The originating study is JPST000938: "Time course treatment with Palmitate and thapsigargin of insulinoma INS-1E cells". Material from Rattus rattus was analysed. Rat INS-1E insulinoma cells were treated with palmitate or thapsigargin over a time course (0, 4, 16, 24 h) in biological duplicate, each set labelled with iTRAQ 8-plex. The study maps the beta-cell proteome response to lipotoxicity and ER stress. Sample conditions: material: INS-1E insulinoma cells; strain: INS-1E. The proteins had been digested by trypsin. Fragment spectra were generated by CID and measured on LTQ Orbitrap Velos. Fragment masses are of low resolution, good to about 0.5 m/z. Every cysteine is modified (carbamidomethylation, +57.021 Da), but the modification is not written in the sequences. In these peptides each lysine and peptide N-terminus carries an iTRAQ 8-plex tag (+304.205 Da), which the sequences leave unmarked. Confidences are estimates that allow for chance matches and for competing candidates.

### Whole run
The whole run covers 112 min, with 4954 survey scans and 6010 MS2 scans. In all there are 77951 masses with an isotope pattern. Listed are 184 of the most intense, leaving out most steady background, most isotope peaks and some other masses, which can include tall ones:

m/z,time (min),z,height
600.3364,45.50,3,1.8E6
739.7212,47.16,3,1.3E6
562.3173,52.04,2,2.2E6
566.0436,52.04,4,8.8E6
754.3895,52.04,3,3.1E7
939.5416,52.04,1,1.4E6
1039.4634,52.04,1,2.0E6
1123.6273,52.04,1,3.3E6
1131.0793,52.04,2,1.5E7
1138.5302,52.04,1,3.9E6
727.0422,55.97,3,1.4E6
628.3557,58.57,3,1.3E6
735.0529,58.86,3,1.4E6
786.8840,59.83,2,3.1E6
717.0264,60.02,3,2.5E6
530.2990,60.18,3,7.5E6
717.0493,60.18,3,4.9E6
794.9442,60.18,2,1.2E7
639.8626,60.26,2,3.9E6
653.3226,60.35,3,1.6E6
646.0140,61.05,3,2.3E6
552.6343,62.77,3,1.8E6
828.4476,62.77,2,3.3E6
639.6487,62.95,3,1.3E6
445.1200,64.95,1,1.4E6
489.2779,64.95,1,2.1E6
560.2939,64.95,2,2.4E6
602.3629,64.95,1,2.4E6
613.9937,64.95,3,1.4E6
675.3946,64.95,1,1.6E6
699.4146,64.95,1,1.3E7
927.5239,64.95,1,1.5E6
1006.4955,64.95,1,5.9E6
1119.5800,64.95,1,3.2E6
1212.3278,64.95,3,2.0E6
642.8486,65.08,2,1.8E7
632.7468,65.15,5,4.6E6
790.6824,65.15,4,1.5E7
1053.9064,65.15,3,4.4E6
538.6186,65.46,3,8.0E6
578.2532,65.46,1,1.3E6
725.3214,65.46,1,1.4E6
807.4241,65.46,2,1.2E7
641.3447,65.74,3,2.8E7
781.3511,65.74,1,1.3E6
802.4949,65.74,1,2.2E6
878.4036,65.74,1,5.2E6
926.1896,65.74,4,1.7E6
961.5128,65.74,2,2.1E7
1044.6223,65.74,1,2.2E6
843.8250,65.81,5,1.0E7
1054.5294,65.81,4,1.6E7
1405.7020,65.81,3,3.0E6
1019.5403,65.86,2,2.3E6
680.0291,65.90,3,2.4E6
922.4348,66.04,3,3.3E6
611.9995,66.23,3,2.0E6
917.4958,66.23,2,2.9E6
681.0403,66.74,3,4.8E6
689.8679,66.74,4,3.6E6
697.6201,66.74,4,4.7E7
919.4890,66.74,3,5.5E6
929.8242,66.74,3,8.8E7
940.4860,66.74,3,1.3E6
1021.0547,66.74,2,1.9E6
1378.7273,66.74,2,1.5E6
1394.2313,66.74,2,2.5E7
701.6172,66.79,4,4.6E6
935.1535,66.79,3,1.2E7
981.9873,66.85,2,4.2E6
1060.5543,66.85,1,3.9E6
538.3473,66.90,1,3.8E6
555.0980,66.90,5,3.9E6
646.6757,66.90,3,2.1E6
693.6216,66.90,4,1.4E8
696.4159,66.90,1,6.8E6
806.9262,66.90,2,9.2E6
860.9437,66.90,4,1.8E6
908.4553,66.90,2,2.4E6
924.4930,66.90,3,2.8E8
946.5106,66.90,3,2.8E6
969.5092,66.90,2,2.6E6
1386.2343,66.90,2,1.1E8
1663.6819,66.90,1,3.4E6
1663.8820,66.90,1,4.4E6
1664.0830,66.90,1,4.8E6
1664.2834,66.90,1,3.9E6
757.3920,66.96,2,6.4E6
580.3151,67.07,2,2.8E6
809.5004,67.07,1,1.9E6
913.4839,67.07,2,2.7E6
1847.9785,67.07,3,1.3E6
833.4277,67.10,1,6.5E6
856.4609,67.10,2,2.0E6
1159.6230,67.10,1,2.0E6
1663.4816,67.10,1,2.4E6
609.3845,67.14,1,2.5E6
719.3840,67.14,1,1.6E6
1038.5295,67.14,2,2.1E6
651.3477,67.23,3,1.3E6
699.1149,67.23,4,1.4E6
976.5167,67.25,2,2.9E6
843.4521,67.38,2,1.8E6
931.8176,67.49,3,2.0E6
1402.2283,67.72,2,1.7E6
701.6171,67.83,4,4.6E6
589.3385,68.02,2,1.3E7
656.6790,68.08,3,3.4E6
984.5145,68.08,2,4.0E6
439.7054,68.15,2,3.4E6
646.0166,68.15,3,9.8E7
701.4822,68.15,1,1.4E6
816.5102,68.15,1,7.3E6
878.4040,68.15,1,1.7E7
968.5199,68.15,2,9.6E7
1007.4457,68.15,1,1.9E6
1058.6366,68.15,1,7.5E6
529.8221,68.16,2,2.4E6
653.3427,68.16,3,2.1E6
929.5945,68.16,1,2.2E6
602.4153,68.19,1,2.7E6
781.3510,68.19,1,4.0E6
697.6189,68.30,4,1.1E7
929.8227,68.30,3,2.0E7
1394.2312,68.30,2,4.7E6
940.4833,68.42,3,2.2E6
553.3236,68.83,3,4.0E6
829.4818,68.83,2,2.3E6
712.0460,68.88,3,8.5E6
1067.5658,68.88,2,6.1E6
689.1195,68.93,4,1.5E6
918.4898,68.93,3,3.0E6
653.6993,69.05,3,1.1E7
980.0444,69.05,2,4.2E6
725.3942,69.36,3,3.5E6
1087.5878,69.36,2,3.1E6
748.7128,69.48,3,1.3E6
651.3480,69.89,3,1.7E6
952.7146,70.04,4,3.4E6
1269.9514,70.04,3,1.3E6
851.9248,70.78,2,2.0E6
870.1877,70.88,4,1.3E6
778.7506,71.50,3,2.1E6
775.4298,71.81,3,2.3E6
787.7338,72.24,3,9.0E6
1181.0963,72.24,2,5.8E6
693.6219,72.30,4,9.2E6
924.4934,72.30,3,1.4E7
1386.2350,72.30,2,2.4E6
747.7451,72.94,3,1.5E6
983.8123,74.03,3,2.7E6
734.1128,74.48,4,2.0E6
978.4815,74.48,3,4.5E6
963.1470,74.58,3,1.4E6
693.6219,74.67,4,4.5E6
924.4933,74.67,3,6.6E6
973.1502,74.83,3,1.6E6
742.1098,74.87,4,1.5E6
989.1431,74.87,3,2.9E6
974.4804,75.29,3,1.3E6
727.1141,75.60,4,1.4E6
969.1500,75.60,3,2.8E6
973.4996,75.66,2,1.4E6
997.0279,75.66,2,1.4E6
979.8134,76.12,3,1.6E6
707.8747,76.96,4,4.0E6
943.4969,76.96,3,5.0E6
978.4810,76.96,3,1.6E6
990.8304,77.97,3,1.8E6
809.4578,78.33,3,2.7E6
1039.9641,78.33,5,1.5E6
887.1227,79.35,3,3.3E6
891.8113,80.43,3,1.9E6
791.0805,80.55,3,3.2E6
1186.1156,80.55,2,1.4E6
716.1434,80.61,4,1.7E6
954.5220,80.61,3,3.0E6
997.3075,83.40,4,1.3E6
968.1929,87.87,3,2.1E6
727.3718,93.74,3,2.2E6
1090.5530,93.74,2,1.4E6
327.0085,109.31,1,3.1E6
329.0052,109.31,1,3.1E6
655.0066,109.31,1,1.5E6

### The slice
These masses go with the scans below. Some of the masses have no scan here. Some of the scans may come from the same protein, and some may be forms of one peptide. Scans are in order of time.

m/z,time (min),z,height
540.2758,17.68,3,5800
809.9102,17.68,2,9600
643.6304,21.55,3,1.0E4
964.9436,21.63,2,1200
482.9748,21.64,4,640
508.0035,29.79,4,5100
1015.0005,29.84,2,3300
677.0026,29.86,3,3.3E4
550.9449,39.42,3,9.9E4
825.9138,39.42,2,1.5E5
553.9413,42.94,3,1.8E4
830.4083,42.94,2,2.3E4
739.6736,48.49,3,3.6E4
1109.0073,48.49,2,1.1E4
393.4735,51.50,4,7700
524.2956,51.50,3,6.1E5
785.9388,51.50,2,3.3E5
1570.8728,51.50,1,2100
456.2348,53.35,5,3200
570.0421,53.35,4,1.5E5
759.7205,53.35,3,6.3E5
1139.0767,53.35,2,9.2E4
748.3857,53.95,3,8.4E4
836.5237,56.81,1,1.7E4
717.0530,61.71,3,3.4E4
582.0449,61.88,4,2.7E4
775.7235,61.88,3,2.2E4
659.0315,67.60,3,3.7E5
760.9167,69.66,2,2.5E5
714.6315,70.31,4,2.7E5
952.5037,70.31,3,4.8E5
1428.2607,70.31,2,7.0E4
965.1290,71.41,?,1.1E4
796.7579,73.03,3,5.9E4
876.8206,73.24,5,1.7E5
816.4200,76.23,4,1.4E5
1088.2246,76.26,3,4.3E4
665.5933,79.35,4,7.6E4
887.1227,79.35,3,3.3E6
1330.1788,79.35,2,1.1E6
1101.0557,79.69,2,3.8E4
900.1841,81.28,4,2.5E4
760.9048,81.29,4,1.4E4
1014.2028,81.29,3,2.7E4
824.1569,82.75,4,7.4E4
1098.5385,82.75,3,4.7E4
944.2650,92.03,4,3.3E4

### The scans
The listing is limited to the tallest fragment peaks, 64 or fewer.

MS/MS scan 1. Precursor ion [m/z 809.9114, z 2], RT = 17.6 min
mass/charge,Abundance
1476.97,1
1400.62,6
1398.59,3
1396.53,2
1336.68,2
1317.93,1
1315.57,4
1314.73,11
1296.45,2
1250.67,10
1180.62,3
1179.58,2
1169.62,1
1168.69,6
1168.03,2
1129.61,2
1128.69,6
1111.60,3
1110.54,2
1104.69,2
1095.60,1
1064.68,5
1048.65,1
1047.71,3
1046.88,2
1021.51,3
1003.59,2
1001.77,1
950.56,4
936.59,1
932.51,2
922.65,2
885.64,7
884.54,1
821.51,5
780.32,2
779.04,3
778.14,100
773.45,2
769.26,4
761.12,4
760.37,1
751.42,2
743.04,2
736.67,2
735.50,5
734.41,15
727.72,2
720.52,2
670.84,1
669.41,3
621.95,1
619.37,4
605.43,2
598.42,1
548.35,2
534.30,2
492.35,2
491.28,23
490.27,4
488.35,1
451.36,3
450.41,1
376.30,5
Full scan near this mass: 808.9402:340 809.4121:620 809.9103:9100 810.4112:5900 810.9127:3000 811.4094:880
Annotation:
451.36,y1
598.42,y2
669.41,y3
885.64,y5
1128.69,y7
376.30,b1
491.28,b2
619.37,b3
734.41,b4
821.51,b5
950.56,b6
1021.51,b7
1168.69,b8
1111.60,y7-NH3
492.35,b2 M+1
735.50,b4 M+1
1129.61,y7 M+1
1169.62,b8 M+1
Suggested sequence: ADQDSEAM(+15.99)K - 99%
From: Talin 1 (Tln1, G3V852, Rattus norvegicus)

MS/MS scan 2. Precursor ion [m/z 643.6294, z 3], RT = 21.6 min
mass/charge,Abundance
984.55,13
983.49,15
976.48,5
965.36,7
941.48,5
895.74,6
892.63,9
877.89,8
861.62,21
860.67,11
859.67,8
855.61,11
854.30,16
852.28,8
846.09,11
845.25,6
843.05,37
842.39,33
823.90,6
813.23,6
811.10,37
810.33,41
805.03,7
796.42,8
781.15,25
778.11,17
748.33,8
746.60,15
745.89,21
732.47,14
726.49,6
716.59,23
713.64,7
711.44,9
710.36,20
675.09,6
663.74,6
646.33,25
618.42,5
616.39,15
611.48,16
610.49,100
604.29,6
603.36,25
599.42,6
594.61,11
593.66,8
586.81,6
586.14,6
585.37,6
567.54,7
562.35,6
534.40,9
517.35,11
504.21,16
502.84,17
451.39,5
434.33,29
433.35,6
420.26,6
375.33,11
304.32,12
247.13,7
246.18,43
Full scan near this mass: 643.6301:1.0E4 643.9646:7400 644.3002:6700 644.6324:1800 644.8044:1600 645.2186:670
Annotation:
246.18,y2
375.33,y3
504.21,y4
603.36,y5
732.47,y6
976.48,y8
610.49,y10(2+)
675.09,y11(2+)
748.33,y12(2+)
434.33,b1
710.36,b3
599.42,b7(2+)
663.74,b8(2+)
778.11,b10(2+)
842.39,b11(2+)
877.89,b12(2+)
585.37,y5-H2O
604.29,y5 M+1
711.44,b3 M+1
Suggested sequence: EM(+15.99)ESRDEEVEEAR - 99%
From: Unconventional myosin-XVIIIa (Myo18a, D3ZFD0, Rattus norvegicus)

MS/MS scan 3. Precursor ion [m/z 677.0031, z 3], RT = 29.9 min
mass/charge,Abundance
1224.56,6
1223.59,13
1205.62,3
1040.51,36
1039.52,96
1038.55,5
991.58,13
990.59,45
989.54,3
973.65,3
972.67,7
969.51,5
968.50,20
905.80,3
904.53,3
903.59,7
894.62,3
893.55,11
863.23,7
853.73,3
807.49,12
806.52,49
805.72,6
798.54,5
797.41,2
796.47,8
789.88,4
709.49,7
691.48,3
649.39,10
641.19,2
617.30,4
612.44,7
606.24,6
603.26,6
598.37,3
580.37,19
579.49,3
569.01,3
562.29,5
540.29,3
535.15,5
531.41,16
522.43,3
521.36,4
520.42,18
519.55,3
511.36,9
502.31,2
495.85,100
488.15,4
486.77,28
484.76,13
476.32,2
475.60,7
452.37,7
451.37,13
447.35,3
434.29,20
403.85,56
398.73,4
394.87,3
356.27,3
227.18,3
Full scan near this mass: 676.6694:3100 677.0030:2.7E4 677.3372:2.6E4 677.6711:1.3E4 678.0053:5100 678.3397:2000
Annotation:
451.37,y1
580.37,y2
709.49,y3
806.52,y4
403.85,y4(2+)
893.55,y5
447.35,y5(2+)
990.59,y6
495.85,y6(2+)
531.41,y7(2+)
617.30,y9(2+)
798.54,y13(2+)
434.29,b1
649.39,b4
796.47,b5
968.50,b7
484.76,b7(2+)
1039.52,b8
520.42,b8(2+)
1223.59,b10
612.44,b10(2+)
691.48,y3-H2O
972.67,y6-H2O
511.36,b8-H2O(2+)
1205.62,b10-H2O
797.41,b5 M+1
807.49,y4 M+1
894.62,y5 M+1
969.51,b7 M+1
991.58,y6 M+1
1040.51,b8 M+1
1224.56,b10 M+1
Suggested sequence: ESGAM(+15.99)GDAPSPEEK - 99%
From: Tyrosine--tRNA ligase (Yars1, A0ABK0LT71, Rattus norvegicus)

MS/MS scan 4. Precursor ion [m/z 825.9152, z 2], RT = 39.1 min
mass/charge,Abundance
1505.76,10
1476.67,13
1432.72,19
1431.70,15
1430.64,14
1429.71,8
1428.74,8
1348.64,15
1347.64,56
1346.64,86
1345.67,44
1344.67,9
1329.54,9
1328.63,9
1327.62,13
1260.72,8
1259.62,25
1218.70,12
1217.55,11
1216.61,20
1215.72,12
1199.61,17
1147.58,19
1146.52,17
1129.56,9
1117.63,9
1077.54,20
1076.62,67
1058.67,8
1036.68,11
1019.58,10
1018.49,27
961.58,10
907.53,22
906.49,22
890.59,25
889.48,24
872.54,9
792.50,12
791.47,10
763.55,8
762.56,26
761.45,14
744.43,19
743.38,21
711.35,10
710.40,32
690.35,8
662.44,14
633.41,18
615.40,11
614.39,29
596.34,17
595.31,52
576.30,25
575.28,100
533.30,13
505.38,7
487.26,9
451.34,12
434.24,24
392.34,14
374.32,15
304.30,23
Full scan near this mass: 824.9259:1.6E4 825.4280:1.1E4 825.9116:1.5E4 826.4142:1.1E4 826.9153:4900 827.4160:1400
Annotation:
304.30,y2
575.28,y5
690.35,y6
761.45,y7
889.48,y8
1018.49,y9
1146.52,y10
1259.62,y11
392.34,b1
505.38,b2
633.41,b3
762.56,b4
890.59,b5
961.58,b6
1076.62,b7
1147.58,b8
1218.70,b9
1476.67,b11
743.38,y7-H2O
872.54,b5-H2O
1058.67,b7-H2O
487.26,y4-NH3 or b2-H2O
1129.56,y10-NH3 or b8-H2O
576.30,y5 M+1
763.55,b4 M+1
1019.58,y9 M+1
1077.54,b7 M+1
1260.72,y11 M+1
Suggested sequence: SLQEQADAAEER - 99%
From: a variant or close relative of Tropomyosin alpha-4 chain (Tpm4, P09495, Rattus norvegicus)

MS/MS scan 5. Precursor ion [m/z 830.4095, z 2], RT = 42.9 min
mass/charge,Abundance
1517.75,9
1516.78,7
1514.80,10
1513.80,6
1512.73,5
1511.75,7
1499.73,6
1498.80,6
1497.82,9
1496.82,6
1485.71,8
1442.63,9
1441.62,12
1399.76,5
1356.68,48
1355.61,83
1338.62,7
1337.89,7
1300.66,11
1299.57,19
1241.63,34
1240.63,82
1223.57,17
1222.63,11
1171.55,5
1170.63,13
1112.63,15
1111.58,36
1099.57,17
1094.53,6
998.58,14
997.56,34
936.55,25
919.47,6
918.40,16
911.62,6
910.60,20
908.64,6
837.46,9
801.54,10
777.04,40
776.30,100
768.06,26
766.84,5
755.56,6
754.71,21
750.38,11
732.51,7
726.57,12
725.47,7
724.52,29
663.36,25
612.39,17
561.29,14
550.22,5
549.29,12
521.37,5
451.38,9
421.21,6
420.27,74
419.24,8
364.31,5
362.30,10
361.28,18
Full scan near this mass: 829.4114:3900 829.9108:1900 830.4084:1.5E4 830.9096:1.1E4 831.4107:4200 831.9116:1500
Annotation:
361.28,y3
561.29,y5
724.52,y6
910.60,y8
997.56,y9
1111.58,y10
1240.63,y11
420.27,b1
549.29,b2
663.36,b3
750.38,b4
837.46,b5
936.55,b6
1099.57,b7
1170.63,b8
1299.57,b9
1485.71,b11
1094.53,y10-NH3
1222.63,y11-H2O
1223.57,y11-NH3
732.51,b4-H2O
521.37,a2
421.21,b1 M+1
550.22,b2 M+1
725.47,y6 M+1
911.62,y8 M+1
998.58,y9 M+1
1112.63,y10 M+1
1171.55,b8 M+1
1241.63,y11 M+1
1300.66,b9 M+1
Suggested sequence: DENSSVYAEVSR - 99%
From: Tubulin--tyrosine ligase (Ttl, G3V8C8, Rattus norvegicus)

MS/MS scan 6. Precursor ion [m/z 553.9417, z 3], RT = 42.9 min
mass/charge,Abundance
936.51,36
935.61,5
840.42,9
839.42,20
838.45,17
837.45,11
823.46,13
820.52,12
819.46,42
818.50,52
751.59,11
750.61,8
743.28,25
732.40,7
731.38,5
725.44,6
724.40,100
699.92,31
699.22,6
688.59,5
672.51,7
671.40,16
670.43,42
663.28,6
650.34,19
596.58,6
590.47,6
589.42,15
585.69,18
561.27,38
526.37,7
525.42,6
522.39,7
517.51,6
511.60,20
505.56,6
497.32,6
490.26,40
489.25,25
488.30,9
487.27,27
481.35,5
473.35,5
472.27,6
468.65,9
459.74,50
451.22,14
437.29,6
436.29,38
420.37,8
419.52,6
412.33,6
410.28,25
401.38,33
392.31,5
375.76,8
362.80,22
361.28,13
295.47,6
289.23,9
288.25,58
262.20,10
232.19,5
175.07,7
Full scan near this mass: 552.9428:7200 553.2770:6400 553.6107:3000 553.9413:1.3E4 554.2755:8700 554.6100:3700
The same neutral mass as scan 5, in a different charge state and at about the same time. Shared peaks include scan 5's b1, b3, b4, b5, b6, y3, y5 and y6.
Annotation:
175.07,y1
262.20,y2
361.28,y3
490.26,y4
561.27,y5
724.40,y6
362.80,y6(2+)
823.46,y7
412.33,y7(2+)
420.37,b1
663.28,b3
750.61,b4
837.45,b5
936.51,b6
468.65,b6(2+)
585.69,b8(2+)
650.34,b9(2+)
699.92,b10(2+)
743.28,b11(2+)
472.27,y4-H2O
732.40,b4-H2O
459.74,b6-H2O(2+)
392.31,a1
725.44,y6 M+1
Suggested sequence: DENSSVYAEVSR - 99%
From: Tubulin--tyrosine ligase (Ttl, G3V8C8, Rattus norvegicus)

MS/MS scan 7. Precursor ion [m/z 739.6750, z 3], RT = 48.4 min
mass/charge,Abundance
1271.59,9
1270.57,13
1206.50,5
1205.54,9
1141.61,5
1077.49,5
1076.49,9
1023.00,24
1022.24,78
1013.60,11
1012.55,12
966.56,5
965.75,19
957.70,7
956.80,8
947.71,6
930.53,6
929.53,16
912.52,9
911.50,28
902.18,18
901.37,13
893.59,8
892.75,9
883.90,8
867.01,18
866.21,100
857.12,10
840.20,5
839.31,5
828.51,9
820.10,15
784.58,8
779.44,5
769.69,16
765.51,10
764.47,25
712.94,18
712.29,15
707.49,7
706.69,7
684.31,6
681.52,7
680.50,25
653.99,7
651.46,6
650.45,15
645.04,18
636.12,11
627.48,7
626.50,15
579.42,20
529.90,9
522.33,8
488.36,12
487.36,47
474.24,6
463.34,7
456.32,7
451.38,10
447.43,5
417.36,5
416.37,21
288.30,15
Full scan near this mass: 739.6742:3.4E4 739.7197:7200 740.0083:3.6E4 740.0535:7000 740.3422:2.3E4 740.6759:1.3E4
Annotation:
288.30,y2
416.37,y3
487.36,y4
650.45,y5
764.47,y6
911.50,y7
456.32,y7(2+)
1012.55,y8
1141.61,y9
463.34,b2
626.50,b3
828.51,b5
929.53,b6
1076.49,b7
1205.54,b8
653.99,b9(2+)
784.58,b11(2+)
866.21,b12(2+)
901.37,b13(2+)
965.75,b14(2+)
1022.24,b15(2+)
857.12,b12-H2O(2+)
645.04,y10(2+) or b9-H2O(2+)
417.36,y3 M+1
488.36,y4 M+1
627.48,b3 M+1
651.46,y5 M+1
765.51,y6 M+1
912.52,y7 M+1
930.53,b6 M+1
1077.49,b7 M+1
1206.50,b8 M+1
Suggested sequence: SAYDSTM(+15.99)ETM(+15.99)NYAQIR - 99%
From: ATP-citrate synthase (Acly, P16638, Rattus norvegicus)

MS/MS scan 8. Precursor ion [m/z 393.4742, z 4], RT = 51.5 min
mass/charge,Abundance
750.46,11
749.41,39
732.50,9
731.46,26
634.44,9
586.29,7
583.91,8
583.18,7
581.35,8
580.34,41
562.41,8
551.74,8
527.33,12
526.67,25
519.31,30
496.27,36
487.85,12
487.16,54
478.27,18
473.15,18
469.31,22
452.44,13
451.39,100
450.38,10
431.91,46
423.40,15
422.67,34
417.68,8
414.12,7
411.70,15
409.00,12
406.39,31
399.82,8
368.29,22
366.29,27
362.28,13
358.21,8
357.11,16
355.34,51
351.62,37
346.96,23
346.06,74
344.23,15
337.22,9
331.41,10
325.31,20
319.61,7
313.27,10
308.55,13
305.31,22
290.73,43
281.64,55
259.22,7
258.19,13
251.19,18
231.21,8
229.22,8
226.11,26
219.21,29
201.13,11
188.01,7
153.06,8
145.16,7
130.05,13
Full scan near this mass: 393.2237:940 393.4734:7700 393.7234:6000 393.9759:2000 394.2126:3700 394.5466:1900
Annotation:
451.39,y1
580.34,y2
290.73,y2(2+)
355.34,y3(2+)
411.70,y4(2+)
469.31,y5(2+)
526.67,y6(2+)
583.18,y7(2+)
406.39,b1
519.31,b2
634.44,b3
749.41,b4
431.91,b5(2+)
496.27,b6(2+)
562.41,y2-H2O
422.67,b5-H2O(2+)
551.74,b7-H2O(2+)
452.44,y1 M+1
581.35,y2 M+1
750.46,b4 M+1
Suggested sequence: TIDDLEEK - 99%
From: Tropomyosin alpha-4 chain (Tpm4, P09495, Rattus norvegicus)

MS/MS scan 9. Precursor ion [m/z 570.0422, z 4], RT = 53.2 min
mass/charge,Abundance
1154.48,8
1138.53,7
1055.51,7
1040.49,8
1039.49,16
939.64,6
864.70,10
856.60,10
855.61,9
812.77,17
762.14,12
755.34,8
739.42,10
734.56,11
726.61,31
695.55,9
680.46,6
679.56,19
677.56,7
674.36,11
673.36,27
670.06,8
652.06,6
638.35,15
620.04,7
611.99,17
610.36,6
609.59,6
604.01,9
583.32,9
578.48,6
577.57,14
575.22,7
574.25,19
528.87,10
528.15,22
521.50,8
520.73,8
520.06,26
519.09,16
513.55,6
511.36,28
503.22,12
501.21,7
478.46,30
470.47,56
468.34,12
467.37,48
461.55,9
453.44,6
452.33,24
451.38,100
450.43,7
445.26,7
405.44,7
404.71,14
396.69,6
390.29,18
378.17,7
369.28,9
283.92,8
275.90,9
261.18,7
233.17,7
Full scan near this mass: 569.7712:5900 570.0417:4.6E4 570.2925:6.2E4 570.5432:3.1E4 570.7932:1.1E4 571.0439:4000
Annotation:
451.38,y1
275.90,y2(2+)
679.56,y3
939.64,y5
470.47,y5(2+)
611.99,y8(2+)
726.61,y10(2+)
762.14,y11(2+)
812.77,y12(2+)
583.32,b2
755.34,b4
1055.51,b7
1154.48,b8
864.70,b13(2+)
855.61,b13-H2O(2+)
452.33,y1 M+1
680.46,y3 M+1
Suggested sequence: M(+31.99)DATANDVPSPYEVK - 85%
From: Protein disulfide-isomerase A3 (Pdia3, P11598, Rattus norvegicus)

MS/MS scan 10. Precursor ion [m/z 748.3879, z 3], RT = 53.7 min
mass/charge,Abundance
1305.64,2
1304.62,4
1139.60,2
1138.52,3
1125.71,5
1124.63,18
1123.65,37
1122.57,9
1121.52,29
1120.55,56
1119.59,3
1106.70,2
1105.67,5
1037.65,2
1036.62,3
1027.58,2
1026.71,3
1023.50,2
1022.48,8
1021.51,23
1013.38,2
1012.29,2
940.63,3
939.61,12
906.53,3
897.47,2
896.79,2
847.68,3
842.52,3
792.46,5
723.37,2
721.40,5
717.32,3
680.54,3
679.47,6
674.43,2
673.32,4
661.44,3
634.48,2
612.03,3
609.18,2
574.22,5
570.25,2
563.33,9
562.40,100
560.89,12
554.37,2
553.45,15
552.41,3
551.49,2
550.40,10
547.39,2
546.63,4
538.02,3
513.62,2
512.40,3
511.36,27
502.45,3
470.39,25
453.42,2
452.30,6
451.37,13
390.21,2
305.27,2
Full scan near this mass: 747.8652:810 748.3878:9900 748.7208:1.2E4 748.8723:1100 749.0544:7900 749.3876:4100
Relative to scan 9, the neutral mass is about 34.00 Da lighter. Shared peaks include scan 9's y1, y3, y5, y5(2+) and y8(2+). Shifted by that mass, divided by the ion's charge: scan 9's b4 to 721.40, b7 to 1021.51, b8 to 1120.55, b13(2+) to 847.68.
Annotation:
451.37,y1
550.40,y2
679.47,y3
842.52,y4
939.61,y5
470.39,y5(2+)
1026.71,y6
1123.65,y7
562.40,y7(2+)
612.03,y8(2+)
452.30,b1
721.40,b4
792.46,b5
906.53,b6
1021.51,b7
511.36,b7(2+)
1120.55,b8
560.89,b8(2+)
1304.62,b10
847.68,b13(2+)
661.44,y3-H2O
1105.67,y7-H2O
553.45,y7-H2O(2+)
502.45,b7-H2O(2+)
453.42,b1 M+1
551.49,y2 M+1
680.54,y3 M+1
940.63,y5 M+1
1022.48,b7 M+1
1027.58,y6 M+1
1121.52,b8 M+1
1124.63,y7 M+1
1305.64,b10 M+1
Suggested sequence: M(+15.99)DAT(-18.01)ANDVPSPYEVK - 55%; else M(+15.99)D(-18.01)ATANDVPSPYEVK - 25%
From: Protein disulfide-isomerase A3 (Pdia3, P11598, Rattus norvegicus)

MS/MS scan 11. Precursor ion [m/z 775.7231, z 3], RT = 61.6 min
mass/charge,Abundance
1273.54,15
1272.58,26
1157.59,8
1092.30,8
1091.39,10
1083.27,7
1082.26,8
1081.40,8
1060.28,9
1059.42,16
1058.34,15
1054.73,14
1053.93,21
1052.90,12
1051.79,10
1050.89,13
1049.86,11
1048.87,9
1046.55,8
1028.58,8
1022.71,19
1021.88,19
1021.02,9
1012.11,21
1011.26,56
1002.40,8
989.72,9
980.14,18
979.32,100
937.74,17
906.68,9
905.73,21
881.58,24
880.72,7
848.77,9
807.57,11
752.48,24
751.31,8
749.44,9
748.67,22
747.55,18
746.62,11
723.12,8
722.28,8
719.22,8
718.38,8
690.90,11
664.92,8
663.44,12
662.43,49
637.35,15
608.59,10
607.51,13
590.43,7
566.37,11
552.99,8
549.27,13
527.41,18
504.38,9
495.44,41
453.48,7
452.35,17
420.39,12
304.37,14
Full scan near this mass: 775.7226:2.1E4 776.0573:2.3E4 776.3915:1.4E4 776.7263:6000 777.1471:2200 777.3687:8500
Annotation:
607.51,y2
304.37,y2(2+)
807.57,y4
1053.93,y6
527.41,y6(2+)
880.72,y12(2+)
937.74,y13(2+)
452.35,b1
566.37,b2
637.35,b3
752.48,b4
881.58,b5
1028.58,b6
1157.59,b7
1272.58,b8
590.43,y2-NH3
453.48,b1 M+1
1054.73,y6 M+1
1273.54,b8 M+1
Suggested sequence: FNADEFEDM(+15.99)VAEKR - 99%
From: Large ribosomal subunit protein uL16 (Rpl10, Q6PDV7, Rattus norvegicus)

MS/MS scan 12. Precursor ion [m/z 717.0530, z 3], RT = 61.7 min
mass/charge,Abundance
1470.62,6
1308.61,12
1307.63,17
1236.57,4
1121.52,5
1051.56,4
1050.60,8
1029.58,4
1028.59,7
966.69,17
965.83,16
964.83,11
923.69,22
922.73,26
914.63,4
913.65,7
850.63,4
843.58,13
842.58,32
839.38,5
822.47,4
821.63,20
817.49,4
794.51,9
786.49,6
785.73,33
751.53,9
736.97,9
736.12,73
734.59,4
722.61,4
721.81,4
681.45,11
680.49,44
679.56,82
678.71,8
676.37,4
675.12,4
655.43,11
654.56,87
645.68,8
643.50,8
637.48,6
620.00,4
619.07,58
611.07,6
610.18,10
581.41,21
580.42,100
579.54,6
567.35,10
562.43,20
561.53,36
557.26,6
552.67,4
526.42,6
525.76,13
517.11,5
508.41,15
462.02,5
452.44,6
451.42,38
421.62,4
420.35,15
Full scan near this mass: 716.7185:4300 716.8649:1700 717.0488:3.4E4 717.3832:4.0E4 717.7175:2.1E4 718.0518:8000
Annotation:
451.42,y1
580.42,y2
679.56,y3
842.58,y4
913.65,y5
1028.59,y6
678.71,y9(2+)
420.35,b1
567.35,b2
794.51,b4
1050.60,b6
525.76,b6(2+)
561.53,b7(2+)
1236.57,b8
619.07,b8(2+)
1307.63,b9
654.56,b9(2+)
736.12,b10(2+)
785.73,b11(2+)
610.18,b8-H2O(2+)
452.44,y1 M+1
581.41,y2 M+1
843.58,y4 M+1
914.63,y5 M+1
1029.58,y6 M+1
1051.56,b6 M+1
1308.61,b9 M+1
Suggested sequence: DFINQQADAYVEK - 99%
From: Secretogranin-3 (Scg3, P47868, Rattus norvegicus)

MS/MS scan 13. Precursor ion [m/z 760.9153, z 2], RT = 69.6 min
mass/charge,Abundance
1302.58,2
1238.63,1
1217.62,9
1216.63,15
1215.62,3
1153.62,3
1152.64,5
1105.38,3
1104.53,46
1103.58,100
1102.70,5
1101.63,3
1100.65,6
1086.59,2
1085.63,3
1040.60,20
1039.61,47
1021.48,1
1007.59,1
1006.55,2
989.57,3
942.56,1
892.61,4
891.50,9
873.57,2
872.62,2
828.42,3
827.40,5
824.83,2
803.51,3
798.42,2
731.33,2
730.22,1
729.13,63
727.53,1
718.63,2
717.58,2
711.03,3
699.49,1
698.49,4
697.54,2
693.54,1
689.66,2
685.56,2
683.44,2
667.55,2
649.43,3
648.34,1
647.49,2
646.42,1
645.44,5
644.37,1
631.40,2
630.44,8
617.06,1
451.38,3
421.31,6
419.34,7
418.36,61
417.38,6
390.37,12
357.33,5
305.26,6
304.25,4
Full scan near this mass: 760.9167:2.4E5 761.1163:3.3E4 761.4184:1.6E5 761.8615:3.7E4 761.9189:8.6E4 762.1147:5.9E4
Annotation:
421.31,y3
649.43,y5
891.50,y7
1103.58,y9
418.36,b1
630.44,b3
1100.65,b7
989.57,y8-NH3
1085.63,y9-H2O
390.37,a1
419.34,b1 M+1
892.61,y7 M+1
1101.63,b7 M+1
1104.53,y9 M+1
Suggested sequence: IPDEIIDM(+15.99)VR - 95%
From: U6 snRNA-associated Sm-like protein LSm4 (Lsm4, A0A8I6APJ0, Rattus norvegicus)

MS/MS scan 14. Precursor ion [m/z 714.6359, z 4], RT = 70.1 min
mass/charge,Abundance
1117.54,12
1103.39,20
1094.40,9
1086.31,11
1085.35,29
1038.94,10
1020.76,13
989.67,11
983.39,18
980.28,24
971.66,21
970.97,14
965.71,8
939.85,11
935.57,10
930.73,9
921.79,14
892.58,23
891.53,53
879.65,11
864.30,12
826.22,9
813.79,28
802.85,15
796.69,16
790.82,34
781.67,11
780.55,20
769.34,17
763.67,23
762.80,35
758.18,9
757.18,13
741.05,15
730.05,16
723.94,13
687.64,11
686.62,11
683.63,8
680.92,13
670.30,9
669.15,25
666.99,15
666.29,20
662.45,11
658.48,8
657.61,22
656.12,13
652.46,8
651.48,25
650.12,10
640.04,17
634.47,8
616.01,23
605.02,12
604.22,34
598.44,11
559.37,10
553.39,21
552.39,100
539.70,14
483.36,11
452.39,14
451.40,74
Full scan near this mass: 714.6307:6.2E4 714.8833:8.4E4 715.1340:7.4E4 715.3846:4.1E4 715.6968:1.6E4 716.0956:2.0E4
Annotation:
451.40,y1
552.39,y2
651.48,y3
780.55,y4
879.65,y5
762.80,y11(2+)
813.79,y12(2+)
983.39,y15(2+)
891.53,b5
1117.54,b7
634.47,b3 or y3-NH3
452.39,y1 M+1
553.39,y2 M+1
652.46,y3 M+1
781.67,y4 M+1
892.58,b5 M+1
Suggested sequence: AEEQEPELTSTPNFVVEVTK - 99%
From: Complement component 1 Q subcomponent-binding protein, mitochondrial (C1qbp, O35796, Rattus norvegicus)

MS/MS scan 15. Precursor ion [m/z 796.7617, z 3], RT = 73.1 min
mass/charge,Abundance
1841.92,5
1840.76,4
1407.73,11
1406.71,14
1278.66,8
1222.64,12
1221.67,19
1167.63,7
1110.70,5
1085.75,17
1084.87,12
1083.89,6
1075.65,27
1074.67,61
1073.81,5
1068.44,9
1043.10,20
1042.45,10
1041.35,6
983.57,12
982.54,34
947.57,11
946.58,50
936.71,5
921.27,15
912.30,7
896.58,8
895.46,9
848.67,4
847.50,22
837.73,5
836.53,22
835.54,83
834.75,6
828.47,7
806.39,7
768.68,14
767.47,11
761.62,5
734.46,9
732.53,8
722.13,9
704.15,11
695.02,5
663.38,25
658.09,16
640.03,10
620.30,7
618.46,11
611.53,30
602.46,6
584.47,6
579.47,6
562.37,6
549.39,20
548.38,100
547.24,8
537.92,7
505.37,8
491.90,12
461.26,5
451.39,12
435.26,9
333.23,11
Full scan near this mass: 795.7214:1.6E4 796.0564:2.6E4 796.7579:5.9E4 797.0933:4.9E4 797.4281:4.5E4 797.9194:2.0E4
Annotation:
451.39,y1
548.38,y2
663.38,y3
835.54,y5
982.54,y6
491.90,y6(2+)
1110.70,y7
1167.63,y8
584.47,y8(2+)
658.09,y9(2+)
722.13,y10(2+)
505.37,b2
618.46,b3
732.53,b4
847.50,b5
946.58,b6
1074.67,b7
537.92,b7(2+)
1221.67,b8
611.53,b8(2+)
1278.66,b9
640.03,b9(2+)
1406.71,b10
704.15,b10(2+)
921.27,b14(2+)
602.46,b8-H2O(2+)
695.02,b10-H2O(2+)
768.68,b11-H2O(2+)
549.39,y2 M+1
836.53,y5 M+1
848.67,b5 M+1
947.57,b6 M+1
983.57,y6 M+1
1075.65,b7 M+1
1222.64,b8 M+1
1407.73,b10 M+1
Suggested sequence: SLLNDVQFGQFGDDPK - 99%
From: Cyclin-K (Ccnk, A1L1L5, Rattus norvegicus)

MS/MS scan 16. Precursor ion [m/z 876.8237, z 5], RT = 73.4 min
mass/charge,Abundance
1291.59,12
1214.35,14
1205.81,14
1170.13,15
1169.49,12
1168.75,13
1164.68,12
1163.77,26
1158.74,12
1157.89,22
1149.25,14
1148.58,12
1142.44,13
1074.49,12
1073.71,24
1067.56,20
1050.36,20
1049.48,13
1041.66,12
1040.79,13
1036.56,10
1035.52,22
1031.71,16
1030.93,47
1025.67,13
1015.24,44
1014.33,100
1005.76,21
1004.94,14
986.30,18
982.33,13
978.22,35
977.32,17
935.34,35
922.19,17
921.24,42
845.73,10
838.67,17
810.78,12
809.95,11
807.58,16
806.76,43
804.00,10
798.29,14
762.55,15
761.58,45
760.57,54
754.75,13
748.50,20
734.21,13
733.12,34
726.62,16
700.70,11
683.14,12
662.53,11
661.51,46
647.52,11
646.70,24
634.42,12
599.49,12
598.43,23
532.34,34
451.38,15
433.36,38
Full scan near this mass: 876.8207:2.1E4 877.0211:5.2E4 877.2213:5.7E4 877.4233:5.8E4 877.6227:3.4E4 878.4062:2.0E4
Annotation:
451.38,y1
1005.76,y5
733.12,y9(2+)
806.76,y10(2+)
935.34,y12(2+)
1014.33,y14(2+)
1049.48,y15(2+)
1157.89,y17(2+)
1214.35,y18(2+)
1030.93,y23(3+)
433.36,b1
532.34,b2
661.51,b3
760.57,b4
1035.52,b6
1163.77,b7
1291.59,b8
921.24,b12(2+)
1142.44,b16(2+)
662.53,b3 M+1
1036.56,b6 M+1
1164.68,b7 M+1
Suggested sequence: QVEVDCQQCM(+15.99)LEILDTAGTEQFTAMRDLYM(+31.99)K - 70%; else QVEVDCQQCM(+15.99)LEILDTAGTEQFTAM(+31.99)RDLYMK - 15%
From: Ras-related protein Rap-1A (Rap1a, P62836, Rattus norvegicus)

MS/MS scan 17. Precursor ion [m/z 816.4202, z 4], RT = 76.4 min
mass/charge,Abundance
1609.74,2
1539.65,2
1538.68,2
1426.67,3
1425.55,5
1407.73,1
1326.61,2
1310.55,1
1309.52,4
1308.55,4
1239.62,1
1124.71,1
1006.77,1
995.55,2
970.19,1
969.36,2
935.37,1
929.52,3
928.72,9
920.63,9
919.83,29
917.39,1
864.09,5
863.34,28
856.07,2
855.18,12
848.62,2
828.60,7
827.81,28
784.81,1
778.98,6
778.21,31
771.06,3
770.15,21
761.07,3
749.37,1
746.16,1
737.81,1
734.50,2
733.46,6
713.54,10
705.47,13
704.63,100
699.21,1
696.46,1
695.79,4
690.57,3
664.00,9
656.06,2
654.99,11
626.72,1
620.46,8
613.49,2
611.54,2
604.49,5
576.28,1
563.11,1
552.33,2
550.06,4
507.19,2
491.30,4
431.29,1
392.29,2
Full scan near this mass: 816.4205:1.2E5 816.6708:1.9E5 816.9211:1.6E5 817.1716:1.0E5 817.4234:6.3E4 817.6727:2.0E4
Annotation:
550.06,y10(2+)
704.63,y13(2+)
778.21,y14(2+)
827.81,y15(2+)
863.34,y16(2+)
613.49,y17(3+)
969.36,y18(2+)
491.30,b2
604.49,b3
733.46,b4
995.55,b6
620.46,b8(2+)
664.00,b9(2+)
1425.55,b10
713.54,b10(2+)
1538.68,b11
770.15,b11(2+)
855.18,b13(2+)
928.72,b14(2+)
1308.55,b9-H2O
919.83,y17(2+) or b14-H2O(2+)
734.50,b4 M+1
1309.52,b9-H2O M+1
1426.67,b10 M+1
1539.65,b11 M+1
Suggested sequence: SVLEDM(+15.99)EDSVLAVM(+15.99)PPDIAAEAQALRR - 99%
From: E3 ubiquitin-protein ligase HUWE1 (Huwe1, P51593, Rattus norvegicus)

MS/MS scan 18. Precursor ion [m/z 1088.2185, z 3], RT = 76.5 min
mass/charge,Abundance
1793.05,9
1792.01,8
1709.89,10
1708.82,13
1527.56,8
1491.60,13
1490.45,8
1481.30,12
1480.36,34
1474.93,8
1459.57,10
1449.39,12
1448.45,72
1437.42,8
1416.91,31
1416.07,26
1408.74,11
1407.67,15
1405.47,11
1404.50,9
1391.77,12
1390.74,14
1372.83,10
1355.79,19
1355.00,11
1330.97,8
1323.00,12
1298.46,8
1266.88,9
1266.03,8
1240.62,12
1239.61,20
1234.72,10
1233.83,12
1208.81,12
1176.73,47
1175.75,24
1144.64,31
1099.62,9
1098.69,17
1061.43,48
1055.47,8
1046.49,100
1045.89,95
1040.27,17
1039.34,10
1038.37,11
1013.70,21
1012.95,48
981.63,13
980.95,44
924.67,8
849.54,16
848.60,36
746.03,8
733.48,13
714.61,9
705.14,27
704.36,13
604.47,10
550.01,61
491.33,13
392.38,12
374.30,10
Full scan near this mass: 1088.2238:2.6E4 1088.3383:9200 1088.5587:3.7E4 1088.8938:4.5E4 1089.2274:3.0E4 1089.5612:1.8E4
Same neutral mass as scan 17, in a different charge state and at about the same time. The peaks in common include that scan's b2, b3, b4, y10(2+) and y13(2+).
Annotation:
714.61,y6
1098.69,y10
550.01,y10(2+)
704.36,y13(2+)
1012.95,y19(2+)
392.38,b1
491.33,b2
604.47,b3
733.48,b4
848.60,b5
1239.61,b8
1708.82,b13
1390.74,y13-NH3
1407.67,b10-H2O or y13
849.54,b5 M+1
1099.62,y10 M+1
1240.62,b8 M+1
1391.77,y13-NH3 M+1
1709.89,b13 M+1
Suggested sequence: SVLEDM(+15.99)EDSVLAVM(+15.99)PPDIAAEAQALRR - 90%
From: E3 ubiquitin-protein ligase HUWE1 (Huwe1, P51593, Rattus norvegicus)

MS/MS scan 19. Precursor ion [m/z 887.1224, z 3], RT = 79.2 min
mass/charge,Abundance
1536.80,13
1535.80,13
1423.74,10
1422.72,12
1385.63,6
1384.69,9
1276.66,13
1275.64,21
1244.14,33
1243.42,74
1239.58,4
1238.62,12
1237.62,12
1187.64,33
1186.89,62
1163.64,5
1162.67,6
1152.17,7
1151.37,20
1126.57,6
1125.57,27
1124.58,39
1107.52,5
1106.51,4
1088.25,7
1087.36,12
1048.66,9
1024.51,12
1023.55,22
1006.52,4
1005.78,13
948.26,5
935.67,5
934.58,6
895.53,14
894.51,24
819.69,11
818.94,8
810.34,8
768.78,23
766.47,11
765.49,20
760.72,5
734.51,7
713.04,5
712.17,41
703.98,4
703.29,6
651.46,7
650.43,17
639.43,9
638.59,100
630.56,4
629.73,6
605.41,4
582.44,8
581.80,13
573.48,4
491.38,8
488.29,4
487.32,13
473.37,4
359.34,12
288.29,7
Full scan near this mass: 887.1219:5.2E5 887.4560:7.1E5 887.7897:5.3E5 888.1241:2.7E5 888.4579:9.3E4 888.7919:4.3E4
Annotation:
288.29,y2
359.34,y3
487.32,y4
650.43,y5
765.49,y6
894.51,y7
1023.55,y8
1124.58,y9
1237.62,y10
1384.69,y11
491.38,b2
605.41,b3
734.51,b4
934.58,b6
1048.66,b7
1162.67,b8
1275.64,b9
638.59,b9(2+)
1422.72,b10
712.17,b10(2+)
1535.80,b11
768.78,b11(2+)
818.94,b12(2+)
948.26,b14(2+)
1005.78,b15(2+)
1087.36,b16(2+)
1151.37,b17(2+)
1186.89,b18(2+)
1243.42,b19(2+)
1006.52,y8-NH3
1106.51,y9-H2O
1107.52,y9-NH3
473.37,b2-H2O
488.29,y4 M+1
651.46,y5 M+1
766.47,y6 M+1
895.53,y7 M+1
1024.51,y8 M+1
1125.57,y9 M+1
1163.64,b8 M+1
1238.62,y10 M+1
1276.66,b9 M+1
1385.63,y11 M+1
1423.74,b10 M+1
1536.80,b11 M+1
Suggested sequence: SVNESLNNLFITEEDYQALR - 99%
From: Clathrin heavy chain 1 (Cltc, P11442, Rattus norvegicus)

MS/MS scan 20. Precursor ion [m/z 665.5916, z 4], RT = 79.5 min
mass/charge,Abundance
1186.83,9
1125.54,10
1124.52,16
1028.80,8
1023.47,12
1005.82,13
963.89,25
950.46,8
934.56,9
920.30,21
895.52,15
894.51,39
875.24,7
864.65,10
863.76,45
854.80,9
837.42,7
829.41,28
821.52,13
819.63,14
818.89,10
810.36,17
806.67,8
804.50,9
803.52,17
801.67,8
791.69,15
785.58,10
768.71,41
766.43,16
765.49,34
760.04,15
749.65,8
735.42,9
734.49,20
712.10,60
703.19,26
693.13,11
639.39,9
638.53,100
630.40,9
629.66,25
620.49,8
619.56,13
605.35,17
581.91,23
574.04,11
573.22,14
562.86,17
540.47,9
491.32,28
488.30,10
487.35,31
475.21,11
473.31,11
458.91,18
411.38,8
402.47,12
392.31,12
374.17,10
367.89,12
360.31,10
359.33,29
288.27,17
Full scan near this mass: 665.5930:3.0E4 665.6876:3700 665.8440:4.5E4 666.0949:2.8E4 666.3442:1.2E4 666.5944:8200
The same neutral mass as scan 19, at another charge and at about the same time. The peaks in common include scan 19's b18(2+), y2, y3, y4, y6, y7, y8 and y9.
Annotation:
288.27,y2
359.33,y3
487.35,y4
765.49,y6
894.51,y7
1023.47,y8
1124.52,y9
562.86,y9(2+)
619.56,y10(2+)
693.13,y11(2+)
749.65,y12(2+)
806.67,y13(2+)
863.76,y14(2+)
920.30,y15(2+)
963.89,y16(2+)
392.31,b1
491.32,b2
605.35,b3
734.49,b4
821.52,b5
411.38,b5(2+)
934.56,b6
638.53,b9(2+)
712.10,b10(2+)
768.71,b11(2+)
1005.82,b15(2+)
1186.83,b18(2+)
803.52,b5-H2O
360.31,y3 M+1
488.30,y4 M+1
735.42,b4 M+1
766.43,y6 M+1
895.52,y7 M+1
1125.54,y9 M+1
Suggested sequence: SVNESLNNLFITEEDYQALR - 99%
From: Clathrin heavy chain 1 (Cltc, P11442, Rattus norvegicus)

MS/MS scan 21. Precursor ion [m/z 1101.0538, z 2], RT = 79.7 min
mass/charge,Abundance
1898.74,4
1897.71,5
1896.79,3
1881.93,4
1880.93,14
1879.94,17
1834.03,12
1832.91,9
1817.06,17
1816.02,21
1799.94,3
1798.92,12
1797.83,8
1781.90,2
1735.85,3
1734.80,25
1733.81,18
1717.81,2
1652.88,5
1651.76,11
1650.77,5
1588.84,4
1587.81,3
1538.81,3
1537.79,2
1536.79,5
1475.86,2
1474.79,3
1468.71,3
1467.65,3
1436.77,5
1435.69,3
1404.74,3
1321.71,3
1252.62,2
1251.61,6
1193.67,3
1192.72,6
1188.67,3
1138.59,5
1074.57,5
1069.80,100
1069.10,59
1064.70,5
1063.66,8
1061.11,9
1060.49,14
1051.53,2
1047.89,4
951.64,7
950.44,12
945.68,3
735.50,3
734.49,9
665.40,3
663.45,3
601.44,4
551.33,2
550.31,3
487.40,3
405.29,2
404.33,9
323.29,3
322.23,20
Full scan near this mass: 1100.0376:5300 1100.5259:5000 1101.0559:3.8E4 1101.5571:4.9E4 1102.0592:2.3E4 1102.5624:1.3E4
Annotation:
322.23,y2
550.31,y4
663.45,y5
734.49,y6
950.44,y8
1063.66,y9
1192.72,y10
1435.69,y12
1536.79,y13
1650.77,y14
1797.83,y15
404.33,b1
551.33,b2
665.40,b3
1138.59,b7
1251.61,b8
1467.65,b10
1538.81,b11
1651.76,b12
1879.94,b14
405.29,b1 M+1
735.50,y6 M+1
951.64,y8 M+1
1064.70,y9 M+1
1193.67,y10 M+1
1252.62,b8 M+1
1468.71,b10 M+1
1537.79,y13 M+1
1652.88,b12 M+1
1880.93,b14 M+1
Suggested sequence: VM(+15.99)NTNEEISEAILDFR - 99%
From: Pirin (Pir, Q5M827, Rattus norvegicus)

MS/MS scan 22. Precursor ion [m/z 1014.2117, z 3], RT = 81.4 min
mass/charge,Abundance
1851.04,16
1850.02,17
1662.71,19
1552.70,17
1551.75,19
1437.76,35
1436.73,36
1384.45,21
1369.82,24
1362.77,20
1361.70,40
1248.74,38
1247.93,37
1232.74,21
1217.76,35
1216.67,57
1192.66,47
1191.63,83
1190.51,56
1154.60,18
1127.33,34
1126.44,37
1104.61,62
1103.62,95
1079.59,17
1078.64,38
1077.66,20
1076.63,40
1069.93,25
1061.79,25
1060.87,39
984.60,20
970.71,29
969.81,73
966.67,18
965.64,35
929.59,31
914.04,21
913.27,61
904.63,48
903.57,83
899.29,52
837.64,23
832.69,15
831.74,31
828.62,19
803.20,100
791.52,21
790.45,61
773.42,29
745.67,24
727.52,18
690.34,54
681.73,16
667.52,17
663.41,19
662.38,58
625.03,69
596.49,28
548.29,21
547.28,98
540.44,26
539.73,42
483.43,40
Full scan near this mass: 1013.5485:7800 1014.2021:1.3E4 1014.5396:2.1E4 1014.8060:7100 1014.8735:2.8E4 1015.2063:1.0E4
Annotation:
547.28,y5
662.38,y6
790.45,y7
903.57,y8
1103.62,y10
1216.67,y11
1436.73,y13
1551.75,y14
1850.02,y17
837.64,b4
965.64,b5
483.43,b5(2+)
1078.64,b6
1191.63,b7
596.49,b7(2+)
1248.74,b8
625.03,b8(2+)
745.67,b10(2+)
803.20,b11(2+)
831.74,b12(2+)
913.27,b13(2+)
969.81,b14(2+)
1069.93,b16(2+)
1126.44,b17(2+)
1190.51,b18(2+)
1247.93,b19(2+)
1384.45,b22(2+)
773.42,y7-NH3
681.73,b9(2+) or y12-H2O(2+)
690.34,b3 or y12(2+)
548.29,y5 M+1
663.41,y6 M+1
791.52,y7 M+1
904.63,y8 M+1
966.67,b5 M+1
1079.59,b6 M+1
1104.61,y10 M+1
1192.66,b7 M+1
1217.76,y11 M+1
1437.76,y13 M+1
1552.70,y14 M+1
1851.04,y17 M+1
Suggested sequence: RNDFQLIGIQDGYLSLLQDSGEVR - 90%
From: Eukaryotic translation initiation factor 5A-1 (Eif5a, Q3T1J1, Rattus norvegicus)

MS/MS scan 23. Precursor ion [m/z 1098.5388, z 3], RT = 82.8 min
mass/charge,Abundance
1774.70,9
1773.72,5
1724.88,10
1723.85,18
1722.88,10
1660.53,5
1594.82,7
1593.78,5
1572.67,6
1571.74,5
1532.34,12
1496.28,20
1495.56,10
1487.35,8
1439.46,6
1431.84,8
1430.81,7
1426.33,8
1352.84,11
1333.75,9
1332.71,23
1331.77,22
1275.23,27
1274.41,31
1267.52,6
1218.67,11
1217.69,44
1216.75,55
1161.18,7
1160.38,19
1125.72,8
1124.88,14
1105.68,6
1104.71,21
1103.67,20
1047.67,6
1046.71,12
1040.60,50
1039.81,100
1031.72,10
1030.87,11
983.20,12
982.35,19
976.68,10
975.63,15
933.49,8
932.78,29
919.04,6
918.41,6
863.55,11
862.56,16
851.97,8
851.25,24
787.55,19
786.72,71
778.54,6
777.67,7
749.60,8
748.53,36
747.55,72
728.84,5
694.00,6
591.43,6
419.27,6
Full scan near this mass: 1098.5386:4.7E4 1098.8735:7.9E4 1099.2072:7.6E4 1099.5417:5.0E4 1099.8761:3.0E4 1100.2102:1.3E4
Annotation:
591.43,y5
747.55,y7
862.56,y8
975.63,y9
1046.71,y10
1103.67,y11
1216.75,y12
1331.77,y13
1430.81,y14
1593.78,y15
1722.88,y16
419.27,b1
728.84,b10(2+)
1571.74,b11
786.72,b11(2+)
851.25,b12(2+)
932.78,b13(2+)
982.35,b14(2+)
1039.81,b15(2+)
1124.88,b17(2+)
1160.38,b18(2+)
1274.41,b20(2+)
748.53,y7 M+1
976.68,y9 M+1
1047.67,y10 M+1
1217.69,y12 M+1
1332.71,y13 M+1
1431.84,y14 M+1
1572.67,b11 M+1
Suggested sequence: NCGSFTREEADEYVDIGALN(+0.98)GVFVLGR - 98%
From: ATP-citrate synthase (Acly, P16638, Rattus norvegicus)

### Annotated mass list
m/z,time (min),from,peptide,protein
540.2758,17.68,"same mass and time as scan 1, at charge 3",ADQDSEAM(+15.99)K,Tln1
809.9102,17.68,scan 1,ADQDSEAM(+15.99)K,Tln1
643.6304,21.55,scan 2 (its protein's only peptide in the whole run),EM(+15.99)ESRDEEVEEAR,Myo18a (rests on one peptide)
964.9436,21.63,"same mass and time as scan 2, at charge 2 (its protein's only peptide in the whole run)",EM(+15.99)ESRDEEVEEAR,Myo18a (rests on one peptide)
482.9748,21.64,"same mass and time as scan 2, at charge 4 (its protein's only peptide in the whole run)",EM(+15.99)ESRDEEVEEAR,Myo18a (rests on one peptide)
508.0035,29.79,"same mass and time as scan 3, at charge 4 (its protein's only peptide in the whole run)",ESGAM(+15.99)GDAPSPEEK,Yars1 (rests on one peptide)
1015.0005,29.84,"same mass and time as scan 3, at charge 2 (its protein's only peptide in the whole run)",ESGAM(+15.99)GDAPSPEEK,Yars1 (rests on one peptide)
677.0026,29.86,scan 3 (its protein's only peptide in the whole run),ESGAM(+15.99)GDAPSPEEK,Yars1 (rests on one peptide)
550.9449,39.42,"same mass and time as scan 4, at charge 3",SLQEQADAAEER,a variant or close relative of Tpm4
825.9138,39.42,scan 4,SLQEQADAAEER,a variant or close relative of Tpm4
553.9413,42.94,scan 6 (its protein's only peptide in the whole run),DENSSVYAEVSR,Ttl (rests on one peptide)
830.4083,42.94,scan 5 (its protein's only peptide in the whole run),DENSSVYAEVSR,Ttl (rests on one peptide)
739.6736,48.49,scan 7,SAYDSTM(+15.99)ETM(+15.99)NYAQIR,Acly
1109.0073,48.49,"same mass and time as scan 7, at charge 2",SAYDSTM(+15.99)ETM(+15.99)NYAQIR,Acly
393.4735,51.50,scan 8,TIDDLEEK,Tpm4
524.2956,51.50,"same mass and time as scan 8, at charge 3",TIDDLEEK,Tpm4
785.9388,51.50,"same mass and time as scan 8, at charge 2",TIDDLEEK,Tpm4
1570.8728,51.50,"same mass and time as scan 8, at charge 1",TIDDLEEK,Tpm4
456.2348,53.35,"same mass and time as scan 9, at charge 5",M(+31.99)DATANDVPSPYEVK,Pdia3
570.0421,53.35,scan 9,M(+31.99)DATANDVPSPYEVK,Pdia3
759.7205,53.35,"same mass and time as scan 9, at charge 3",M(+31.99)DATANDVPSPYEVK,Pdia3
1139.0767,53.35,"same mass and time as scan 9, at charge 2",M(+31.99)DATANDVPSPYEVK,Pdia3
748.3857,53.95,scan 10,M(+15.99)DAT(-18.01)ANDVPSPYEVK (site uncertain),Pdia3
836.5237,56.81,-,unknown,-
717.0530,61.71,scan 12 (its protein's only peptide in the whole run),DFINQQADAYVEK,Scg3 (rests on one peptide)
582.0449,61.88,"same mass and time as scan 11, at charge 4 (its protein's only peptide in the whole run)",FNADEFEDM(+15.99)VAEKR,Rpl10 (rests on one peptide)
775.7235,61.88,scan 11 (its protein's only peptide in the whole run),FNADEFEDM(+15.99)VAEKR,Rpl10 (rests on one peptide)
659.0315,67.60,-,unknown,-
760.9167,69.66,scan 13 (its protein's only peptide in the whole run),IPDEIIDM(+15.99)VR,Lsm4 (rests on one peptide)
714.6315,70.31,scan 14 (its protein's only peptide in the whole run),AEEQEPELTSTPNFVVEVTK,C1qbp (rests on one peptide)
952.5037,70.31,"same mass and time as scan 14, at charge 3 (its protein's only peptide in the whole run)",AEEQEPELTSTPNFVVEVTK,C1qbp (rests on one peptide)
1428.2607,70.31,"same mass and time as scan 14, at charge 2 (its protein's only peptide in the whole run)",AEEQEPELTSTPNFVVEVTK,C1qbp (rests on one peptide)
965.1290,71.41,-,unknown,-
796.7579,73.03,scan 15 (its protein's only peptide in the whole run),SLLNDVQFGQFGDDPK,Ccnk (rests on one peptide)
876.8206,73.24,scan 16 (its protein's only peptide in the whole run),QVEVDCQQCM(+15.99)LEILDTAGTEQFTAMRDLYM(+31.99)K (site uncertain),Rap1a (rests on one peptide)
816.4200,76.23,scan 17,SVLEDM(+15.99)EDSVLAVM(+15.99)PPDIAAEAQALRR,Huwe1
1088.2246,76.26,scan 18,SVLEDM(+15.99)EDSVLAVM(+15.99)PPDIAAEAQALRR,Huwe1
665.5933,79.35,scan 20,SVNESLNNLFITEEDYQALR,Cltc
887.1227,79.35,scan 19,SVNESLNNLFITEEDYQALR,Cltc
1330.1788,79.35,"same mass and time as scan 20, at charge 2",SVNESLNNLFITEEDYQALR,Cltc
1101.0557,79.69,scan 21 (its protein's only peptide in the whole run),VM(+15.99)NTNEEISEAILDFR,Pir (rests on one peptide)
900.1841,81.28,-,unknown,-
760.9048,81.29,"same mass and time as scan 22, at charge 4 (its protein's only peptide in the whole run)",RNDFQLIGIQDGYLSLLQDSGEVR,Eif5a (rests on one peptide)
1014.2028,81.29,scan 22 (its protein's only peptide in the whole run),RNDFQLIGIQDGYLSLLQDSGEVR,Eif5a (rests on one peptide)
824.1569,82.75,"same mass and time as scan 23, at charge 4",NCGSFTREEADEYVDIGALN(+0.98)GVFVLGR,Acly
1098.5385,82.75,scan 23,NCGSFTREEADEYVDIGALN(+0.98)GVFVLGR,Acly
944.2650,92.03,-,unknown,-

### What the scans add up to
- Scans 4 and 8: 2 peptides of Tropomyosin alpha-4 chain (Tpm4, P09495, Rattus norvegicus) or of its close relatives.
- Scans 7 and 23: 2 peptides of ATP-citrate synthase (Acly, P16638, Rattus norvegicus). These scans cover residues 576-591 and 1038-1064 of its 1100 residues.